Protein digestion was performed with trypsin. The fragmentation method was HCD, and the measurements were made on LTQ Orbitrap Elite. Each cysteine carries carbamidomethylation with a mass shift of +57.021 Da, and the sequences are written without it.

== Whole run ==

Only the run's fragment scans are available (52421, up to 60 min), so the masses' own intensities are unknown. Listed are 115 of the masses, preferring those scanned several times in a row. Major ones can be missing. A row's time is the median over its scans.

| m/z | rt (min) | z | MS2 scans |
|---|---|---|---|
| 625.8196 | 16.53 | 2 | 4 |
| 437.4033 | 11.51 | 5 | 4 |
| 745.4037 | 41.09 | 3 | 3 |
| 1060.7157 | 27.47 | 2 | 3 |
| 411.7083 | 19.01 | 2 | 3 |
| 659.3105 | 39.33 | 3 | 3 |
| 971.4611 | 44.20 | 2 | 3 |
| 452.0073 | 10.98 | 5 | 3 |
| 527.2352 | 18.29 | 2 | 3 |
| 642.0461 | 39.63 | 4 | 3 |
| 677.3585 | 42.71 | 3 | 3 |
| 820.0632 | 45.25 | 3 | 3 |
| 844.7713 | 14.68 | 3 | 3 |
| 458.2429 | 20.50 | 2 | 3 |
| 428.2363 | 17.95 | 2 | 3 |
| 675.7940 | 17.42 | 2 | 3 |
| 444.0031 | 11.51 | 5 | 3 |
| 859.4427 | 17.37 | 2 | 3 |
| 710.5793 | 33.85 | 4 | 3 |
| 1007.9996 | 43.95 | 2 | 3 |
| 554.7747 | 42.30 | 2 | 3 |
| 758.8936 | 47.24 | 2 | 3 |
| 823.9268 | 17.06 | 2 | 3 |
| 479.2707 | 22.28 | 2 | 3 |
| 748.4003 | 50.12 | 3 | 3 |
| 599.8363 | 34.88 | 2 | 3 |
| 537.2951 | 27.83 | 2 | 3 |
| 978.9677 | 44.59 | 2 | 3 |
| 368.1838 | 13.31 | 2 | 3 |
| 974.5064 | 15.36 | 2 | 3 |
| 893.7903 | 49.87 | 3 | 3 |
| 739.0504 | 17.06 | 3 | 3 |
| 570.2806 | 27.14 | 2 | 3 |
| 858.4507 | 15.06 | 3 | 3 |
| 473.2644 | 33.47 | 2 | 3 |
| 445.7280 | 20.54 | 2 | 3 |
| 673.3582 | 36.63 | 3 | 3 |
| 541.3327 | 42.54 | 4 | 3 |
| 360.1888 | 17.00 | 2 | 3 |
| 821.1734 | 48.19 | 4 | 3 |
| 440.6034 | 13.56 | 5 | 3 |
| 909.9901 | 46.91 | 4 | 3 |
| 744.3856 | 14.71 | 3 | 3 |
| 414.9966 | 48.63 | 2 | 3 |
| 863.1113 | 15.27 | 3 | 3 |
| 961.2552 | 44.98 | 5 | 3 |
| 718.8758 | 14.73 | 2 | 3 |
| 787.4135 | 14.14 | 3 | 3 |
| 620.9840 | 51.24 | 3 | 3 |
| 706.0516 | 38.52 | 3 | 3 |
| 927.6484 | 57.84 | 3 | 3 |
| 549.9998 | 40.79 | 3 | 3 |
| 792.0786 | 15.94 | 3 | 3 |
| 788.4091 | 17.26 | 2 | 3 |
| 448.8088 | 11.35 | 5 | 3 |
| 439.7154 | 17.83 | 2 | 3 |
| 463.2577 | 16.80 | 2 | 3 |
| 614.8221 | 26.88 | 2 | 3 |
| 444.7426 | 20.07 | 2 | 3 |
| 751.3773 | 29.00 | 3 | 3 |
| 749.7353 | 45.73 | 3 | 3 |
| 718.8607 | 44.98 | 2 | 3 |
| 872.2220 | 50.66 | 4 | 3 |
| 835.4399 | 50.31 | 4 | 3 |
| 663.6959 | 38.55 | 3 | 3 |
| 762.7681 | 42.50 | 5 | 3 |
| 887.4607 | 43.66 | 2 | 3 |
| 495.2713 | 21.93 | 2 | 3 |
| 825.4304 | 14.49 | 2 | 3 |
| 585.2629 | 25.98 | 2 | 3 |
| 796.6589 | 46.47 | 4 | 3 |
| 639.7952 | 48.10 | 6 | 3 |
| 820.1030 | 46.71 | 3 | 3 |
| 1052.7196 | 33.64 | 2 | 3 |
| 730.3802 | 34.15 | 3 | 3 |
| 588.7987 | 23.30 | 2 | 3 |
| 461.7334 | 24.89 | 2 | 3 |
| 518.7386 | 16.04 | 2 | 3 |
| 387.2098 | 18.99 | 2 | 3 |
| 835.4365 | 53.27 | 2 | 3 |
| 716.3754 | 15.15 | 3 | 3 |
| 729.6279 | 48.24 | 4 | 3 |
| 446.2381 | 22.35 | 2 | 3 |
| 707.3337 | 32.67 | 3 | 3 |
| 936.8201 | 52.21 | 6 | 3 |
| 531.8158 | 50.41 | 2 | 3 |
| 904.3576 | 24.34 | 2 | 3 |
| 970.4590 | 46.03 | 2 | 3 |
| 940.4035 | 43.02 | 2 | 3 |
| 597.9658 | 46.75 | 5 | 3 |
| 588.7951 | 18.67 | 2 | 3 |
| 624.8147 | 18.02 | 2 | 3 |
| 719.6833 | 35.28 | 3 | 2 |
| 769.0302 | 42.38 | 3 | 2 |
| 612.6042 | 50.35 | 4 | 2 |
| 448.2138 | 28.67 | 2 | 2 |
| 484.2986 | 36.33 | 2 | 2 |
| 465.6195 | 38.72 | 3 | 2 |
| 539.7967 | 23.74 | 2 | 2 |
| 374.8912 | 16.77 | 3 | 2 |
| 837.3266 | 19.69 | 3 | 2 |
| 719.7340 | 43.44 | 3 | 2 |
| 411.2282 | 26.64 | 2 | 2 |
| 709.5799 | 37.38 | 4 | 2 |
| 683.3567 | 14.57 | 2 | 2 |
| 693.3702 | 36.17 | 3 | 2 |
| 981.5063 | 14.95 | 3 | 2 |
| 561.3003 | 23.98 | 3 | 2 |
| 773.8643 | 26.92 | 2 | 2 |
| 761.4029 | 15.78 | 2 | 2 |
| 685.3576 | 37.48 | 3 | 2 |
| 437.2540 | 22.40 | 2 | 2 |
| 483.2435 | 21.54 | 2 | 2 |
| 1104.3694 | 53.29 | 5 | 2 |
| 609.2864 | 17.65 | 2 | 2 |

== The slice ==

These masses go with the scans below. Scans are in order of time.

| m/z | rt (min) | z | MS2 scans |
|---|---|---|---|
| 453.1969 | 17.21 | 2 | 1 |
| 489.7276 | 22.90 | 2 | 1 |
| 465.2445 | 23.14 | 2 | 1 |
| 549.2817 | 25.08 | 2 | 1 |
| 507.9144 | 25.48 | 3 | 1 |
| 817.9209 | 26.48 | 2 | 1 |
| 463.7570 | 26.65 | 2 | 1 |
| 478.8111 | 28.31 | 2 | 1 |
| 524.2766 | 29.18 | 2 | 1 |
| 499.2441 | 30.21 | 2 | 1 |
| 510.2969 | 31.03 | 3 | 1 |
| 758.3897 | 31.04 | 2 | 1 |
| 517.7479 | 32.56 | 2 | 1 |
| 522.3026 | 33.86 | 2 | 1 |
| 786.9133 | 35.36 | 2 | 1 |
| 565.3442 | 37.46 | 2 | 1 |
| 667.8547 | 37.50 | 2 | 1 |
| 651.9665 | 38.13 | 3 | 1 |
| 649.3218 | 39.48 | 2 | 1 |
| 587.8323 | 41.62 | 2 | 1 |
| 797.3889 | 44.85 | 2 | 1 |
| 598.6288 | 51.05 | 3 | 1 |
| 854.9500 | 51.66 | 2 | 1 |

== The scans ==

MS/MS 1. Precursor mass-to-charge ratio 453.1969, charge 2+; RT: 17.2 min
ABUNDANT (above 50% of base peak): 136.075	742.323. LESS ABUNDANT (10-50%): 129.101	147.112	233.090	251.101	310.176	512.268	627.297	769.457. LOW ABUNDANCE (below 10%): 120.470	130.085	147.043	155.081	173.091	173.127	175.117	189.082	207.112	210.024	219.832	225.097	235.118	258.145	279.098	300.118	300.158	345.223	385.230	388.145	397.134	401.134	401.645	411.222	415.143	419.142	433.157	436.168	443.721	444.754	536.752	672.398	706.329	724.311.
First choice: YDDTTYK (0.99)
Peak annotations: 129.101 [y1-H2O+]; 130.085 [y1-NH3+]; 136.075 [imm(Y)]; 147.112 [y1+]; 251.101 [a2+]; 279.098 [b2+]; 310.176 [y2+]; 411.222 [y3+]; 433.157 [int DDTT]; 512.268 [y4+]; 627.297 [y5+]; 724.311 [y6-H2O+]; 742.323 [y6+]

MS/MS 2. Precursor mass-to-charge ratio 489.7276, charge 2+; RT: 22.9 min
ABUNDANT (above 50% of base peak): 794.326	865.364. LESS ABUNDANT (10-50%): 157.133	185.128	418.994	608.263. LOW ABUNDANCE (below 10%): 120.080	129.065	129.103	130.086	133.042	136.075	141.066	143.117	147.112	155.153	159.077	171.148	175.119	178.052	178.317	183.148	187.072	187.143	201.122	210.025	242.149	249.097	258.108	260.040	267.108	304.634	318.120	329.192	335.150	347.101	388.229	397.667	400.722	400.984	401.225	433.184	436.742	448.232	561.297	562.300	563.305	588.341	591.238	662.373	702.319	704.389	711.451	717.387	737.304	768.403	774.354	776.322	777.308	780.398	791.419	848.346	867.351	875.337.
First choice: IAGECLCR (0.99)
Peak annotations: 129.065 [int AG]; 133.042 [imm(C(cam))]; 157.133 [a2+]; 159.077 [int GE-CO]; 175.119 [y1+]; 185.128 [b2+]; 187.072 [int GE]; 242.149 [b3+]; 258.108 [int AGE]; 304.634 [y4++]; 318.120 [y2-NH3+]; 335.150 [y2+]; 347.101 [int GEC]; 397.667 [y6++]; 433.184 [y7++]; 448.232 [y3+]; 591.238 [y4-NH3+]; 608.263 [y4+]; 737.304 [y5+]; 776.322 [y6-H2O+]; 794.326 [y6+]; 865.364 [y7+]

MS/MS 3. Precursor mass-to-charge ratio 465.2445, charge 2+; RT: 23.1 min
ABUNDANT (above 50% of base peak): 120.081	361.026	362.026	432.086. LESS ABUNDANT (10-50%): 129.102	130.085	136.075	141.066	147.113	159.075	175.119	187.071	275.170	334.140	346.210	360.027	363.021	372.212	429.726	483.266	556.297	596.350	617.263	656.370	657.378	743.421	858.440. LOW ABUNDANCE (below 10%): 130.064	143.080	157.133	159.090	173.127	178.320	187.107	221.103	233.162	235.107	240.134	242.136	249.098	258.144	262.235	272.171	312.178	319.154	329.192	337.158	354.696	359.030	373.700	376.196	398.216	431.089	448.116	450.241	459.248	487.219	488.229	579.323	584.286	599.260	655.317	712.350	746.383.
First choice: ADFLHAQK (0.99)
Peak annotations: 120.081 [imm(F)]; 129.102 [y1-H2O+]; 130.085 [y1-NH3+]; 147.113 [y1+]; 159.075 [a2+]; 187.071 [b2+]; 242.136 [y4++]; 258.144 [y2-NH3+]; 275.170 [y2+]; 319.154 [b6-H2O++]; 334.140 [b3+]; 337.158 [int HAQ]; 346.210 [y3+]; 372.212 [y6++]; 398.216 [int FLH]; 429.726 [y7++]; 450.241 [int LHAQ]; 483.266 [y4+]; 579.323 [y5-NH3+]; 584.286 [b5+]; 596.350 [y5+]; 655.317 [b6+]; 743.421 [y6+]; 858.440 [y7+]

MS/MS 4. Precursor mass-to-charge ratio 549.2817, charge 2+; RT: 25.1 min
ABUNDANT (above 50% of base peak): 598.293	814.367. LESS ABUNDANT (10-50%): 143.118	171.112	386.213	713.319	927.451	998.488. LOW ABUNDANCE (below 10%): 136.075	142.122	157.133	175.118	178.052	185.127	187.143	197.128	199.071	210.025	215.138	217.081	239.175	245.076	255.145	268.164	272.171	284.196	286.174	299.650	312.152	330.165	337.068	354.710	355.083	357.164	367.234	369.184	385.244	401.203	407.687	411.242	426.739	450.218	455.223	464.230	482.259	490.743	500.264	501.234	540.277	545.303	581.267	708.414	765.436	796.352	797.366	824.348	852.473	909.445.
First choice: VALTDPDNPR (0.99)
Peak annotations: 143.118 [a2+]; 157.133 [int AL-CO]; 171.112 [b2+]; 175.118 [y1+]; 185.127 [int AL]; 187.143 [int LT-CO]; 197.128 [int LT-H2O]; 199.071 [int TD-H2O]; 215.138 [int LT]; 217.081 [int TD]; 255.145 [y2-NH3+]; 268.164 [int ALT-H2O]; 272.171 [y2+]; 284.196 [b3+]; 286.174 [int ALT]; 299.650 [y5++]; 330.165 [int LTD]; 357.164 [y6++]; 367.234 [b4-H2O+]; 369.184 [y3-NH3+]; 385.244 [b4+]; 386.213 [y3+]; 401.203 [int ALTD]; 407.687 [y7++]; 455.223 [y8-H2O++]; 464.230 [y8++]; 482.259 [b5-H2O+]; 490.743 [y9-H2O++]; 540.277 [precursor-H2O++]; 581.267 [y5-NH3+]; 598.293 [y5+]; 713.319 [y6+]; 796.352 [y7-H2O+]; 814.367 [y7+]; 909.445 [y8-H2O+]; 927.451 [y8+]; 998.488 [y9+]

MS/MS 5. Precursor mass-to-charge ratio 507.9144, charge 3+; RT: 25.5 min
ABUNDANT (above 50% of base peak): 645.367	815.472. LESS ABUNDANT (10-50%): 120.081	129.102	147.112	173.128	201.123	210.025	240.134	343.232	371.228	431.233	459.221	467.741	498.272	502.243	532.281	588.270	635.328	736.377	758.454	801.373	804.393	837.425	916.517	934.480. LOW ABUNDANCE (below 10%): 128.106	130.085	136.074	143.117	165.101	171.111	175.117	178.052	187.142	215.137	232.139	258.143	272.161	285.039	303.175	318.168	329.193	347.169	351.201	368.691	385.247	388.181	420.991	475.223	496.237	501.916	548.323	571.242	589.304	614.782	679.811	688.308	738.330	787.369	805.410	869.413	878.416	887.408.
First choice: KGSDAEPTTHFGFK (0.99)
Peak annotations: 120.081 [imm(F)]; 129.102 [y1-H2O+]; 130.085 [y1-NH3+]; 147.112 [y1+]; 318.168 [y5++]; 351.201 [y3+]; 368.691 [y6++]; 388.181 [b4+]; 459.221 [b5+]; 467.741 [y8++]; 498.272 [y4+]; 501.916 [precursor-H2O+++]; 502.243 [precursor-NH3+++]; 571.242 [b6-NH3+]; 614.782 [b12++]; 635.328 [y5+]; 679.811 [b13-NH3++]; 688.308 [b13++]; 736.377 [y6+]; 837.425 [y7+]; 887.408 [b9+]; 934.480 [y8+]

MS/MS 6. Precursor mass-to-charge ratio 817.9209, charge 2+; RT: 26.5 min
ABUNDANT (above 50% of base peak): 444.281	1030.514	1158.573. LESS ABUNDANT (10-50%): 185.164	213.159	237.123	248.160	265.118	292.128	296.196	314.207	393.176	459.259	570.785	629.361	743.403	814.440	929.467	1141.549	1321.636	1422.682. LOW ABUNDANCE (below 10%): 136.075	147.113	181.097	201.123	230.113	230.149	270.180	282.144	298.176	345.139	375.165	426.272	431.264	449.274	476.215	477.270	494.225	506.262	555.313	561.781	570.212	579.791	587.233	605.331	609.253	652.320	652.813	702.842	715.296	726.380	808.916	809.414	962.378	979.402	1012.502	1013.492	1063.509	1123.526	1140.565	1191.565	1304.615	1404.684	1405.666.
First choice: LVTYQTDANGQPVTK (0.99)
Peak annotations: 136.075 [imm(Y)]; 147.113 [y1+]; 185.164 [a2+]; 201.123 [int VT]; 213.159 [b2+]; 230.113 [int QT]; 230.149 [y2-H2O+]; 237.123 [int TY-CO]; 248.160 [y2+]; 265.118 [int TY]; 292.128 [int YQ]; 296.196 [b3-H2O+]; 298.176 [int PVT]; 314.207 [b3+]; 345.139 [int QTD]; 375.165 [int TYQ-H2O]; 393.176 [int TYQ]; 426.272 [y4-H2O+]; 444.281 [y4+]; 449.274 [a4+]; 459.259 [b4-H2O+]; 477.270 [b4+]; 494.225 [int TYQT]; 555.313 [y5-NH3+]; 570.785 [y11-H2O++]; 579.791 [y11++]; 605.331 [b5+]; 629.361 [y6+]; 652.320 [y12-H2O++]; 652.813 [y12-NH3++]; 702.842 [y13-H2O++]; 726.380 [y7-NH3+]; 743.403 [y7+]; 808.916 [precursor-H2O++]; 809.414 [precursor-NH3++]; 814.440 [y8+]; 929.467 [y9+]; 1012.502 [y10-H2O+]; 1013.492 [y10-NH3+]; 1030.514 [y10+]; 1063.509 [b10+]; 1140.565 [y11-H2O+]; 1141.549 [y11-NH3+]; 1158.573 [y11+]; 1191.565 [b11+]; 1304.615 [y12-NH3+]; 1321.636 [y12+]; 1404.684 [y13-H2O+]; 1405.666 [y13-NH3+]; 1422.682 [y13+]

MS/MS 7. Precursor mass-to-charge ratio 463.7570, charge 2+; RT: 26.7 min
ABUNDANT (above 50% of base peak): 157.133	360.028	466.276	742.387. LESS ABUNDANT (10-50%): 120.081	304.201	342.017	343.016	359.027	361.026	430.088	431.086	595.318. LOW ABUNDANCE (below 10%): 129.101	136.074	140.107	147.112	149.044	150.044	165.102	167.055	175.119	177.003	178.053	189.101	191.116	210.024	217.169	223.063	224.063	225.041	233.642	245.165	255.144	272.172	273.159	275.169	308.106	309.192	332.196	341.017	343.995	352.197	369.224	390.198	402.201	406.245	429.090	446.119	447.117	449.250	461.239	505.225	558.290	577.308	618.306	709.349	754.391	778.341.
First choice: unassigned

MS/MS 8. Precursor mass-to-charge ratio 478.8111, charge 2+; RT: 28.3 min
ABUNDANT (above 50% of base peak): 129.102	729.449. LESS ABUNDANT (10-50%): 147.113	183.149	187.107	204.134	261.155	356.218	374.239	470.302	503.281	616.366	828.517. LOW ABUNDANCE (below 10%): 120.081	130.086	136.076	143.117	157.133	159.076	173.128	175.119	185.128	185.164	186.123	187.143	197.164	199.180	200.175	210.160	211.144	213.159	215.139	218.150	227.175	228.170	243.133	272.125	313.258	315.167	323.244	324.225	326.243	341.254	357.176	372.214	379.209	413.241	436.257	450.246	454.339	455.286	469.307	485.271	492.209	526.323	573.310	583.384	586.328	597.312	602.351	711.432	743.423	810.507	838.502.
First choice: KVLEQLVK (0.98)
Peak annotations: 129.102 [y1-H2O+]; 130.086 [y1-NH3+]; 147.113 [y1+]; 185.164 [int VL-CO]; 200.175 [a2+]; 210.160 [b2-H2O+]; 211.144 [b2-NH3+]; 213.159 [int VL]; 215.139 [int LE-CO]; 228.170 [b2+]; 243.133 [int LE]; 313.258 [a3+]; 323.244 [b3-H2O+]; 324.225 [b3-NH3+]; 341.254 [b3+]; 616.366 [y5+]; 711.432 [b6+]; 729.449 [y6+]; 810.507 [b7+]; 828.517 [y7+]

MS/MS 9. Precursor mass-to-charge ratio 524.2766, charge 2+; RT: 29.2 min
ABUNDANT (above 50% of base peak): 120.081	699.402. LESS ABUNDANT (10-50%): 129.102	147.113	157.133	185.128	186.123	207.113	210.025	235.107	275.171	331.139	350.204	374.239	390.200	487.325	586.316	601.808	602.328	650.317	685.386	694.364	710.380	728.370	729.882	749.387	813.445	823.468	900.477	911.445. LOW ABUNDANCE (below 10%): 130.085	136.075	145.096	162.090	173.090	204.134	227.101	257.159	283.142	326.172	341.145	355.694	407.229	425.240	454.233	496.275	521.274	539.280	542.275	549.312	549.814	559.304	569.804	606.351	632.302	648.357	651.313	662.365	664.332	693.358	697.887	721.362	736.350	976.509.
First choice: FSNPDLVAGK (0.99)
Peak annotations: 120.081 [imm(F)]; 129.102 [y1-H2O+]; 130.085 [y1-NH3+]; 147.113 [y1+]; 186.123 [y2-H2O+]; 204.134 [y2+]; 207.113 [a2+]; 235.107 [b2+]; 257.159 [y3-H2O+]; 275.171 [y3+]; 326.172 [int PDL]; 331.139 [b3-H2O+]; 350.204 [y7++]; 374.239 [y4+]; 407.229 [y8++]; 425.240 [int PDLV]; 487.325 [y5+]; 496.275 [int PDLVA]; 699.402 [y7+]; 813.445 [y8+]; 900.477 [y9+]
Probably mixed in: IAGKPENIVENM(ox)IK/3 at m/z 524.62, with 185.128 [b2+]; 521.274 [y4+]; 650.317 [y5+]; 710.380 [b7+]; 749.387 [y6+]; 823.468 [b8+]; 976.509 [y8+]

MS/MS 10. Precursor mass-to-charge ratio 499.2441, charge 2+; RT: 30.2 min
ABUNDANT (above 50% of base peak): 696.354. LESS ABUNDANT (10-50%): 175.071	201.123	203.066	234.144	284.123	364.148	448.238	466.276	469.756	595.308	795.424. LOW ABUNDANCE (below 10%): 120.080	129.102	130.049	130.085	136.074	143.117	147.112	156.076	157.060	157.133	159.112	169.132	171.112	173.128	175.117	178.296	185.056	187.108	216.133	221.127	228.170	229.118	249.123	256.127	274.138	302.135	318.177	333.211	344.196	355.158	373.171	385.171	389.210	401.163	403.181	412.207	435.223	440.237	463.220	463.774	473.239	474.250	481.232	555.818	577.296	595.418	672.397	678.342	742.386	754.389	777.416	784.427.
First choice: DSVTFDVSK (0.99)
Peak annotations: 120.080 [imm(F)]; 129.102 [y1-H2O+]; 130.085 [y1-NH3+]; 147.112 [y1+]; 159.112 [int SV-CO]; 173.128 [int VT-CO]; 175.071 [a2+]; 185.056 [b2-H2O+]; 187.108 [int SV]; 201.123 [int VT]; 203.066 [b2+]; 216.133 [y2-H2O+]; 221.127 [int TF-CO]; 234.144 [y2+]; 249.123 [int TF]; 274.138 [a3+]; 284.123 [b3-H2O+]; 302.135 [b3+]; 333.211 [y3+]; 364.148 [int TFD]; 385.171 [b4-H2O+]; 389.210 [y7-H2O++]; 403.181 [b4+]; 435.223 [int SVTF]; 448.238 [y4+]; 463.220 [int VTFD]; 577.296 [y5-H2O+]; 595.308 [y5+]; 678.342 [y6-H2O+]; 696.354 [y6+]; 777.416 [y7-H2O+]; 795.424 [y7+]

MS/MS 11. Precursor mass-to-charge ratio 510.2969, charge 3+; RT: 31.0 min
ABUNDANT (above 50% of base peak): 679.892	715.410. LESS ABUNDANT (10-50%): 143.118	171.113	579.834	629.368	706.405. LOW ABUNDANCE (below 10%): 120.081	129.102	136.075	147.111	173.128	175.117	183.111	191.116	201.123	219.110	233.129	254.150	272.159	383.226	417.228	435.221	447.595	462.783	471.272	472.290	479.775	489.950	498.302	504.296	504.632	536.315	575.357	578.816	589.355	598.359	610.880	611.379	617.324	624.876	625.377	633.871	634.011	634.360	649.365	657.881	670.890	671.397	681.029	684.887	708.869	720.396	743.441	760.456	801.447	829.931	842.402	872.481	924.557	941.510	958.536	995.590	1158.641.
First choice: LGTVTVISPLELMR (0.20); else ISAISVAERVAKER (0.20)
More than one sequence is compatible with the scan.
Peak annotations for the first candidate: 143.118 [a2+]; 171.113 [b2+]; 173.128 [int TV-CO]; 175.117 [y1+]; 183.111 [int TV-H2O]; 201.123 [int TV]; 254.150 [b3-H2O+]; 272.159 [b3+]; 479.775 [y8++]; 504.296 [precursor-H2O+++]; 504.632 [precursor-NH3+++]; 579.834 [y10++]; 629.368 [y11++]; 670.890 [y12-H2O++]; 671.397 [y12-H2O++ isotope]; 679.892 [y12++]; 941.510 [y8-NH3+]; 958.536 [y8+]; 1158.641 [y10+]

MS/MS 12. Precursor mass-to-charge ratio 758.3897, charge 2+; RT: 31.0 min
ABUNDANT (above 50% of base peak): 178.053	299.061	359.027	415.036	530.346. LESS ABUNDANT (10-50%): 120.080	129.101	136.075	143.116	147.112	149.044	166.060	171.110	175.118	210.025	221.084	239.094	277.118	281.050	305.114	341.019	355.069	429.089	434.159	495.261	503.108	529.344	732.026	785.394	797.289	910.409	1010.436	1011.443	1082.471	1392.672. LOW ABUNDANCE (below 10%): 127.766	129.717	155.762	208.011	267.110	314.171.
First choice: no peptide assigned

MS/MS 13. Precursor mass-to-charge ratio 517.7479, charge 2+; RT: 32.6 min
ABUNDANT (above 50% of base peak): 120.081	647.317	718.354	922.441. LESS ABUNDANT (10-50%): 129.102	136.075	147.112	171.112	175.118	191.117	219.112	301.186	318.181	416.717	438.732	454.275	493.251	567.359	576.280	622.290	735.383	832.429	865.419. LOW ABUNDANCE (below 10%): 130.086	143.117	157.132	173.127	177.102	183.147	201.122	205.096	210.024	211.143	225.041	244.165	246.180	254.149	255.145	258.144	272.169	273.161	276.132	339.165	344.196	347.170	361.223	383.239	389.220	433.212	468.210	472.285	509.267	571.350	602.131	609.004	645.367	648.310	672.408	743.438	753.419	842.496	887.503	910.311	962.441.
First choice: KEENFDPR (0.40)
Peak annotations: 120.081 [imm(F)]; 175.118 [y1+]; 255.145 [y2-NH3+]; 258.144 [b2+]; 272.169 [y2+]; 648.310 [b5+]
Probably mixed in: LGFAAGSMGPK/2 at m/z 518.27, with 147.112 [y1+]; 171.112 [b2+]; 244.165 [y2+]; 301.186 [y3+]; 318.181 [b3+]; 389.220 [b4+]; 576.280 [y6+]; 647.317 [y7+]; 718.354 [y8+]; 865.419 [y9+]; 922.441 [y10+]

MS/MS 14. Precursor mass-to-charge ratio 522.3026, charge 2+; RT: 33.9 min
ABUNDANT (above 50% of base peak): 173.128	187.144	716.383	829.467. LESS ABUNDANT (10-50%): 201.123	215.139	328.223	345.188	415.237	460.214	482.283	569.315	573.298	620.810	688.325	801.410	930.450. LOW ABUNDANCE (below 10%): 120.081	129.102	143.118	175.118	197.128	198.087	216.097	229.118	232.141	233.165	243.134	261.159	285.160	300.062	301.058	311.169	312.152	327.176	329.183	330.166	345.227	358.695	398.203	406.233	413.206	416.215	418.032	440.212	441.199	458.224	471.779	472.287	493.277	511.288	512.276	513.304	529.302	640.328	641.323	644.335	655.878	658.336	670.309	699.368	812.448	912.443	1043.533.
First choice: TILFSHLGR (0.99)
Peak annotations: 120.081 [imm(F)]; 175.118 [y1+]; 187.144 [a2+]; 197.128 [b2-H2O+]; 215.139 [b2+]; 232.141 [y2+]; 233.165 [int LF-CO]; 261.159 [int LF]; 285.160 [y5++]; 328.223 [b3+]; 345.227 [y3+]; 358.695 [y6++]; 406.233 [y7-H2O++]; 415.237 [y7++]; 471.779 [y8++]; 482.283 [y4+]; 569.315 [y5+]; 716.383 [y6+]; 812.448 [y7-NH3+]; 829.467 [y7+]

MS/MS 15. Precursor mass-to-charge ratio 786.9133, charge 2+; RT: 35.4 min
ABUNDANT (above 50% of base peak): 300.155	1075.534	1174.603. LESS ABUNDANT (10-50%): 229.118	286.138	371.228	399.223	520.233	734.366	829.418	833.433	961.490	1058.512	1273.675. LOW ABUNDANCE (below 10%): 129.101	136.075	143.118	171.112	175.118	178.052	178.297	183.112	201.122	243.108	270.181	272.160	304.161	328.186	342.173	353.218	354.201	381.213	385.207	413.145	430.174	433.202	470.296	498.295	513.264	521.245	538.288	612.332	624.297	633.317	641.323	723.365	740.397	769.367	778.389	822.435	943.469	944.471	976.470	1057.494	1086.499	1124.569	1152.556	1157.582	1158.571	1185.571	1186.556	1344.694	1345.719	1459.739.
First choice: LDAVVNQVTISEER (0.99)
Peak annotations: 143.118 [int AV-CO]; 171.112 [int AV]; 175.118 [y1+]; 201.122 [a2+]; 229.118 [b2+]; 243.108 [int NQ]; 270.181 [int AVV]; 272.160 [a3+]; 286.138 [int DAV]; 300.155 [b3+]; 304.161 [y2+]; 342.173 [int VNQ]; 371.228 [a4+]; 381.213 [b4-H2O+]; 385.207 [int DAVV]; 399.223 [b4+]; 433.202 [y3+]; 470.296 [a5+]; 498.295 [b5+]; 520.233 [y4+]; 612.332 [b6+]; 633.317 [y5+]; 723.365 [b7-NH3+]; 734.366 [y6+]; 740.397 [b7+]; 822.435 [b8-NH3+]; 833.433 [y7+]; 944.471 [y8-NH3+]; 961.490 [y8+]; 1058.512 [y9-NH3+]; 1075.534 [y9+]; 1157.582 [y10-NH3+]; 1174.603 [y10+]; 1273.675 [y11+]; 1459.739 [y13+]

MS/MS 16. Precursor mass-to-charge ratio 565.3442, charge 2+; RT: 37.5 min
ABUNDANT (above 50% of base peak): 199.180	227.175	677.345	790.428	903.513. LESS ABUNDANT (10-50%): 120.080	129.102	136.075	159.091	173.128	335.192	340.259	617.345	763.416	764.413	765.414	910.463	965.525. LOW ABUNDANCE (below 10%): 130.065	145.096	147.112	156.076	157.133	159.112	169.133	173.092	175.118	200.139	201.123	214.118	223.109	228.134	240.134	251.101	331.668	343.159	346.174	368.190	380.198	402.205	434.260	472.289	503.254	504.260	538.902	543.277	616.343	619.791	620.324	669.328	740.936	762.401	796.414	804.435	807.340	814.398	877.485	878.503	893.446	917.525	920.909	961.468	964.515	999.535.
First choice: LIIIGGEVSTK (0.99)
Peak annotations: 129.102 [y1-H2O+]; 147.112 [y1+]; 199.180 [a2+]; 227.175 [b2+]; 228.134 [int IGG]; 335.192 [y3+]; 340.259 [b3+]; 343.159 [int GGEV]; 434.260 [y4+]; 620.324 [y6+]; 677.345 [y7+]; 790.428 [y8+]; 903.513 [y9+]

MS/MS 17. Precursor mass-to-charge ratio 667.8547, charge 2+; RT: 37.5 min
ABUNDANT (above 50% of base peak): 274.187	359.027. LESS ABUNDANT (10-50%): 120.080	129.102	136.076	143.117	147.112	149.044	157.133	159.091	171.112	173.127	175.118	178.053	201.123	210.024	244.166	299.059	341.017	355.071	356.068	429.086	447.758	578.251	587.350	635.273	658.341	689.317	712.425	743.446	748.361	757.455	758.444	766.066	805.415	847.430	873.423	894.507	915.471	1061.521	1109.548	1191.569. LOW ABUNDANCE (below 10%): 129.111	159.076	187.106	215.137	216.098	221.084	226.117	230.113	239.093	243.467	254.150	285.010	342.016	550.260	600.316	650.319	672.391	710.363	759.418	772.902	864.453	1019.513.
First choice: (pyro)-QTEVHGLVVDVR (0.99)
Peak annotations: 175.118 [y1+]; 274.187 [y2+]; 447.758 [y8++]; 550.260 [a5+]; 578.251 [b5+]; 587.350 [y5+]; 635.273 [b6+]; 748.361 [b7+]; 757.455 [y7+]; 847.430 [b8+]; 894.507 [y8+]; 1061.521 [b10+]

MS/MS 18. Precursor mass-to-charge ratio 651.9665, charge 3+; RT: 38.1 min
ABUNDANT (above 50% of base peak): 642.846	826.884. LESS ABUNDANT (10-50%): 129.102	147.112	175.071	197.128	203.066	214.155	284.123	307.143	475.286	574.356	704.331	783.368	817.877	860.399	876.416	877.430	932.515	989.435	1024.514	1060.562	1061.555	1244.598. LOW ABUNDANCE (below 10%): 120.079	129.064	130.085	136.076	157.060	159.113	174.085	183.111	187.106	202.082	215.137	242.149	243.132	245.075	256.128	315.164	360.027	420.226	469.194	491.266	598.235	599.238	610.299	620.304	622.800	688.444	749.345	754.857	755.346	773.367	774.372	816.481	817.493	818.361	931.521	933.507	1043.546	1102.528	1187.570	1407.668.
First choice: N(deam)SVSGTYGYFKEEALCK (0.95)
Peak annotations: 120.079 [imm(F)]; 129.102 [y1-H2O+]; 130.085 [y1-NH3+]; 136.076 [imm(Y)]; 147.112 [y1+]; 159.113 [int SV-CO]; 175.071 [a2+]; 187.106 [int SV]; 203.066 [b2+]; 284.123 [b3-H2O+]; 307.143 [y2+]; 420.226 [y3+]; 491.266 [y4+]; 620.304 [y5+]; 622.800 [y10++]; 704.331 [y11++]; 749.345 [y6+]; 754.857 [y12++]; 783.368 [y13++]; 817.877 [y14-H2O++]; 826.884 [y14++]; 876.416 [y15++]; 1024.514 [y8+]; 1187.570 [y9+]; 1244.598 [y10+]; 1407.668 [y11+]

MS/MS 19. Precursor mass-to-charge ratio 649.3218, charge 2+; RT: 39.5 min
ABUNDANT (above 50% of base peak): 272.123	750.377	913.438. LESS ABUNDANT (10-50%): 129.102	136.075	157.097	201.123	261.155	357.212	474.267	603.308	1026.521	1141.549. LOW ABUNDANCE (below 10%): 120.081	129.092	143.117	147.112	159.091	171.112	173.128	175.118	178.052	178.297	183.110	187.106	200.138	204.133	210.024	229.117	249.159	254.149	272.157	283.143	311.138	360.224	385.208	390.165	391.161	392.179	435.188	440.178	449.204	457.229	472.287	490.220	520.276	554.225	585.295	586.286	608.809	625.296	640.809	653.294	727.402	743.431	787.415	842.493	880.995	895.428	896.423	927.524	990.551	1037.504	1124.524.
First choice: GVDIYFENVGGK (0.99)
Peak annotations: 120.081 [imm(F)]; 129.102 [a2+]; 136.075 [imm(Y)]; 147.112 [y1+]; 157.097 [b2+]; 187.106 [y2-NH3+]; 201.123 [int DI-CO]; 204.133 [y2+]; 229.117 [int DI]; 261.155 [y3+]; 272.123 [b3+]; 283.143 [int YF-CO]; 311.138 [int YF]; 357.212 [a4+]; 360.224 [y4+]; 385.208 [b4+]; 391.161 [int FEN]; 392.179 [int DIY]; 440.178 [int YFE]; 474.267 [y5+]; 554.225 [int YFEN]; 585.295 [y6-H2O+]; 586.286 [y6-NH3+]; 603.308 [y6+]; 640.809 [precursor-NH3++]; 750.377 [y7+]; 895.428 [y8-H2O+]; 913.438 [y8+]; 1026.521 [y9+]; 1124.524 [y10-NH3+]; 1141.549 [y10+]

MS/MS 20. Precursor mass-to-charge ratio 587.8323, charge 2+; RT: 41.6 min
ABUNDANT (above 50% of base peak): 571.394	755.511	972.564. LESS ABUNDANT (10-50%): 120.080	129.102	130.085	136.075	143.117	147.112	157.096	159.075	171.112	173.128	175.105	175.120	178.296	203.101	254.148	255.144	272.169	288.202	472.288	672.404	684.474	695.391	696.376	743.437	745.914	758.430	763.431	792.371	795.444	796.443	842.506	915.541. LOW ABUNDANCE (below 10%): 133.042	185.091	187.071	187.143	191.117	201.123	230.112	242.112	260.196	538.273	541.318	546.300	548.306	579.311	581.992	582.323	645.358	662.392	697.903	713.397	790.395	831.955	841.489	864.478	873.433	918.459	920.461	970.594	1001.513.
First choice: TTGCAIGLLIR (0.99)
Peak annotations: 133.042 [imm(C(cam))]; 175.105 [a2+]; 175.120 [y1+]; 185.091 [b2-H2O+]; 203.101 [b2+]; 242.112 [b3-H2O+]; 288.202 [y2+]; 571.394 [y5+]; 684.474 [y6+]; 755.511 [y7+]; 915.541 [y8+]; 972.564 [y9+]

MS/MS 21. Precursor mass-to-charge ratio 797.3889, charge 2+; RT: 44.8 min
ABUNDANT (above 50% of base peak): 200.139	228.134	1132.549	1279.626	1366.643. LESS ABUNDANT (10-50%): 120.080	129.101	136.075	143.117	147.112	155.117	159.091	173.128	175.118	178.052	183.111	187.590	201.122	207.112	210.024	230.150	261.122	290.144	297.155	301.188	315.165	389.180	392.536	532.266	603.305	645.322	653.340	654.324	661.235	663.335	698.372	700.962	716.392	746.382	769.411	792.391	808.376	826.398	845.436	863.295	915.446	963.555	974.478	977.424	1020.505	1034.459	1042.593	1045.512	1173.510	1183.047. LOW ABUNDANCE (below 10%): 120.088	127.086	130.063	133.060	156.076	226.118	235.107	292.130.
First choice: NLSFSAEELAEIDR (0.99)
Peak annotations: 120.080 [imm(F)]; 173.128 [int LS-CO]; 175.118 [y1+]; 183.111 [int LS-H2O]; 200.139 [a2+]; 201.122 [int LS]; 207.112 [int SF-CO]; 228.134 [b2+]; 235.107 [int SF]; 290.144 [y2+]; 297.155 [b3-H2O+]; 315.165 [b3+]; 532.266 [y4+]; 603.305 [y5+]; 698.372 [y6-H2O+]; 716.392 [y6+]; 845.436 [y7+]; 974.478 [y8+]; 1045.512 [y9+]; 1132.549 [y10+]; 1279.626 [y11+]; 1366.643 [y12+]

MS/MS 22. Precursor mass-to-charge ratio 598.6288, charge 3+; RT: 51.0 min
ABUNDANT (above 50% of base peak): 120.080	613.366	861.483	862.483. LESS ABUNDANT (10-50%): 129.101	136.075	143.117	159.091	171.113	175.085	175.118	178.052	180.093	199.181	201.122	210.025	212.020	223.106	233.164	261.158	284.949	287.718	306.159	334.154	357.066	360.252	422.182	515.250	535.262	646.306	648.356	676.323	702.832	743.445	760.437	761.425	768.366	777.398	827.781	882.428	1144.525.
First choice: LFELFDFYESEAKR (0.95)
Peak annotations: 120.080 [imm(F)]; 136.075 [imm(Y)]; 175.118 [y1+]; 233.164 [a2+]; 261.158 [b2+]; 515.250 [y8++]; 646.306 [y10++]; 702.832 [y11++]; 882.428 [y7+]; 1144.525 [y9+]

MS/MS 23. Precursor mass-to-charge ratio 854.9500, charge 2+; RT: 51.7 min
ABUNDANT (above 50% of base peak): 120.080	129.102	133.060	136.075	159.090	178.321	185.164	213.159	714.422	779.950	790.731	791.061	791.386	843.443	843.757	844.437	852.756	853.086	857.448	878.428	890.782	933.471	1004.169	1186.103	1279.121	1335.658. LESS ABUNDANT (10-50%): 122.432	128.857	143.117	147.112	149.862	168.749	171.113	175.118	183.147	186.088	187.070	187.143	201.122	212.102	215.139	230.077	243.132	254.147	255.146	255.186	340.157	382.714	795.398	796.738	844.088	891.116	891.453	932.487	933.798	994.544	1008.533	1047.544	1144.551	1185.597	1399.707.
First choice: no peptide assigned

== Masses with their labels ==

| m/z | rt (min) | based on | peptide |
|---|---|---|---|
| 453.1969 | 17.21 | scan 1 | YDDTTYK |
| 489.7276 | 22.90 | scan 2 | IAGECLCR |
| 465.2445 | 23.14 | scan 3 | ADFLHAQK |
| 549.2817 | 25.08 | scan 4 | VALTDPDNPR |
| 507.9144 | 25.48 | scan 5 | KGSDAEPTTHFGFK |
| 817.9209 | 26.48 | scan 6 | LVTYQTDANGQPVTK |
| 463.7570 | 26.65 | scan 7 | unknown |
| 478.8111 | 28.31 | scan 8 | KVLEQLVK |
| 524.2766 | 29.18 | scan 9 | FSNPDLVAGK |
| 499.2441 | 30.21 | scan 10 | DSVTFDVSK |
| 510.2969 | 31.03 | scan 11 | LGTVTVISPLELMR (only a guess) |
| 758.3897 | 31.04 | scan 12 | unknown |
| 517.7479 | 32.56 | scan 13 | KEENFDPR (only a guess) |
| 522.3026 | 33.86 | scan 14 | TILFSHLGR |
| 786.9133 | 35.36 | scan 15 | LDAVVNQVTISEER |
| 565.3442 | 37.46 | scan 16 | LIIIGGEVSTK |
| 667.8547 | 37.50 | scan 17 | (pyro)-QTEVHGLVVDVR |
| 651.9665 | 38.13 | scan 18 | N(deam)SVSGTYGYFKEEALCK |
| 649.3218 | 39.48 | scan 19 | GVDIYFENVGGK |
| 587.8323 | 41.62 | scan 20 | TTGCAIGLLIR |
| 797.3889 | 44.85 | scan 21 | NLSFSAEELAEIDR |
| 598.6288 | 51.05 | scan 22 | LFELFDFYESEAKR |
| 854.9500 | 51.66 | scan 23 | unknown |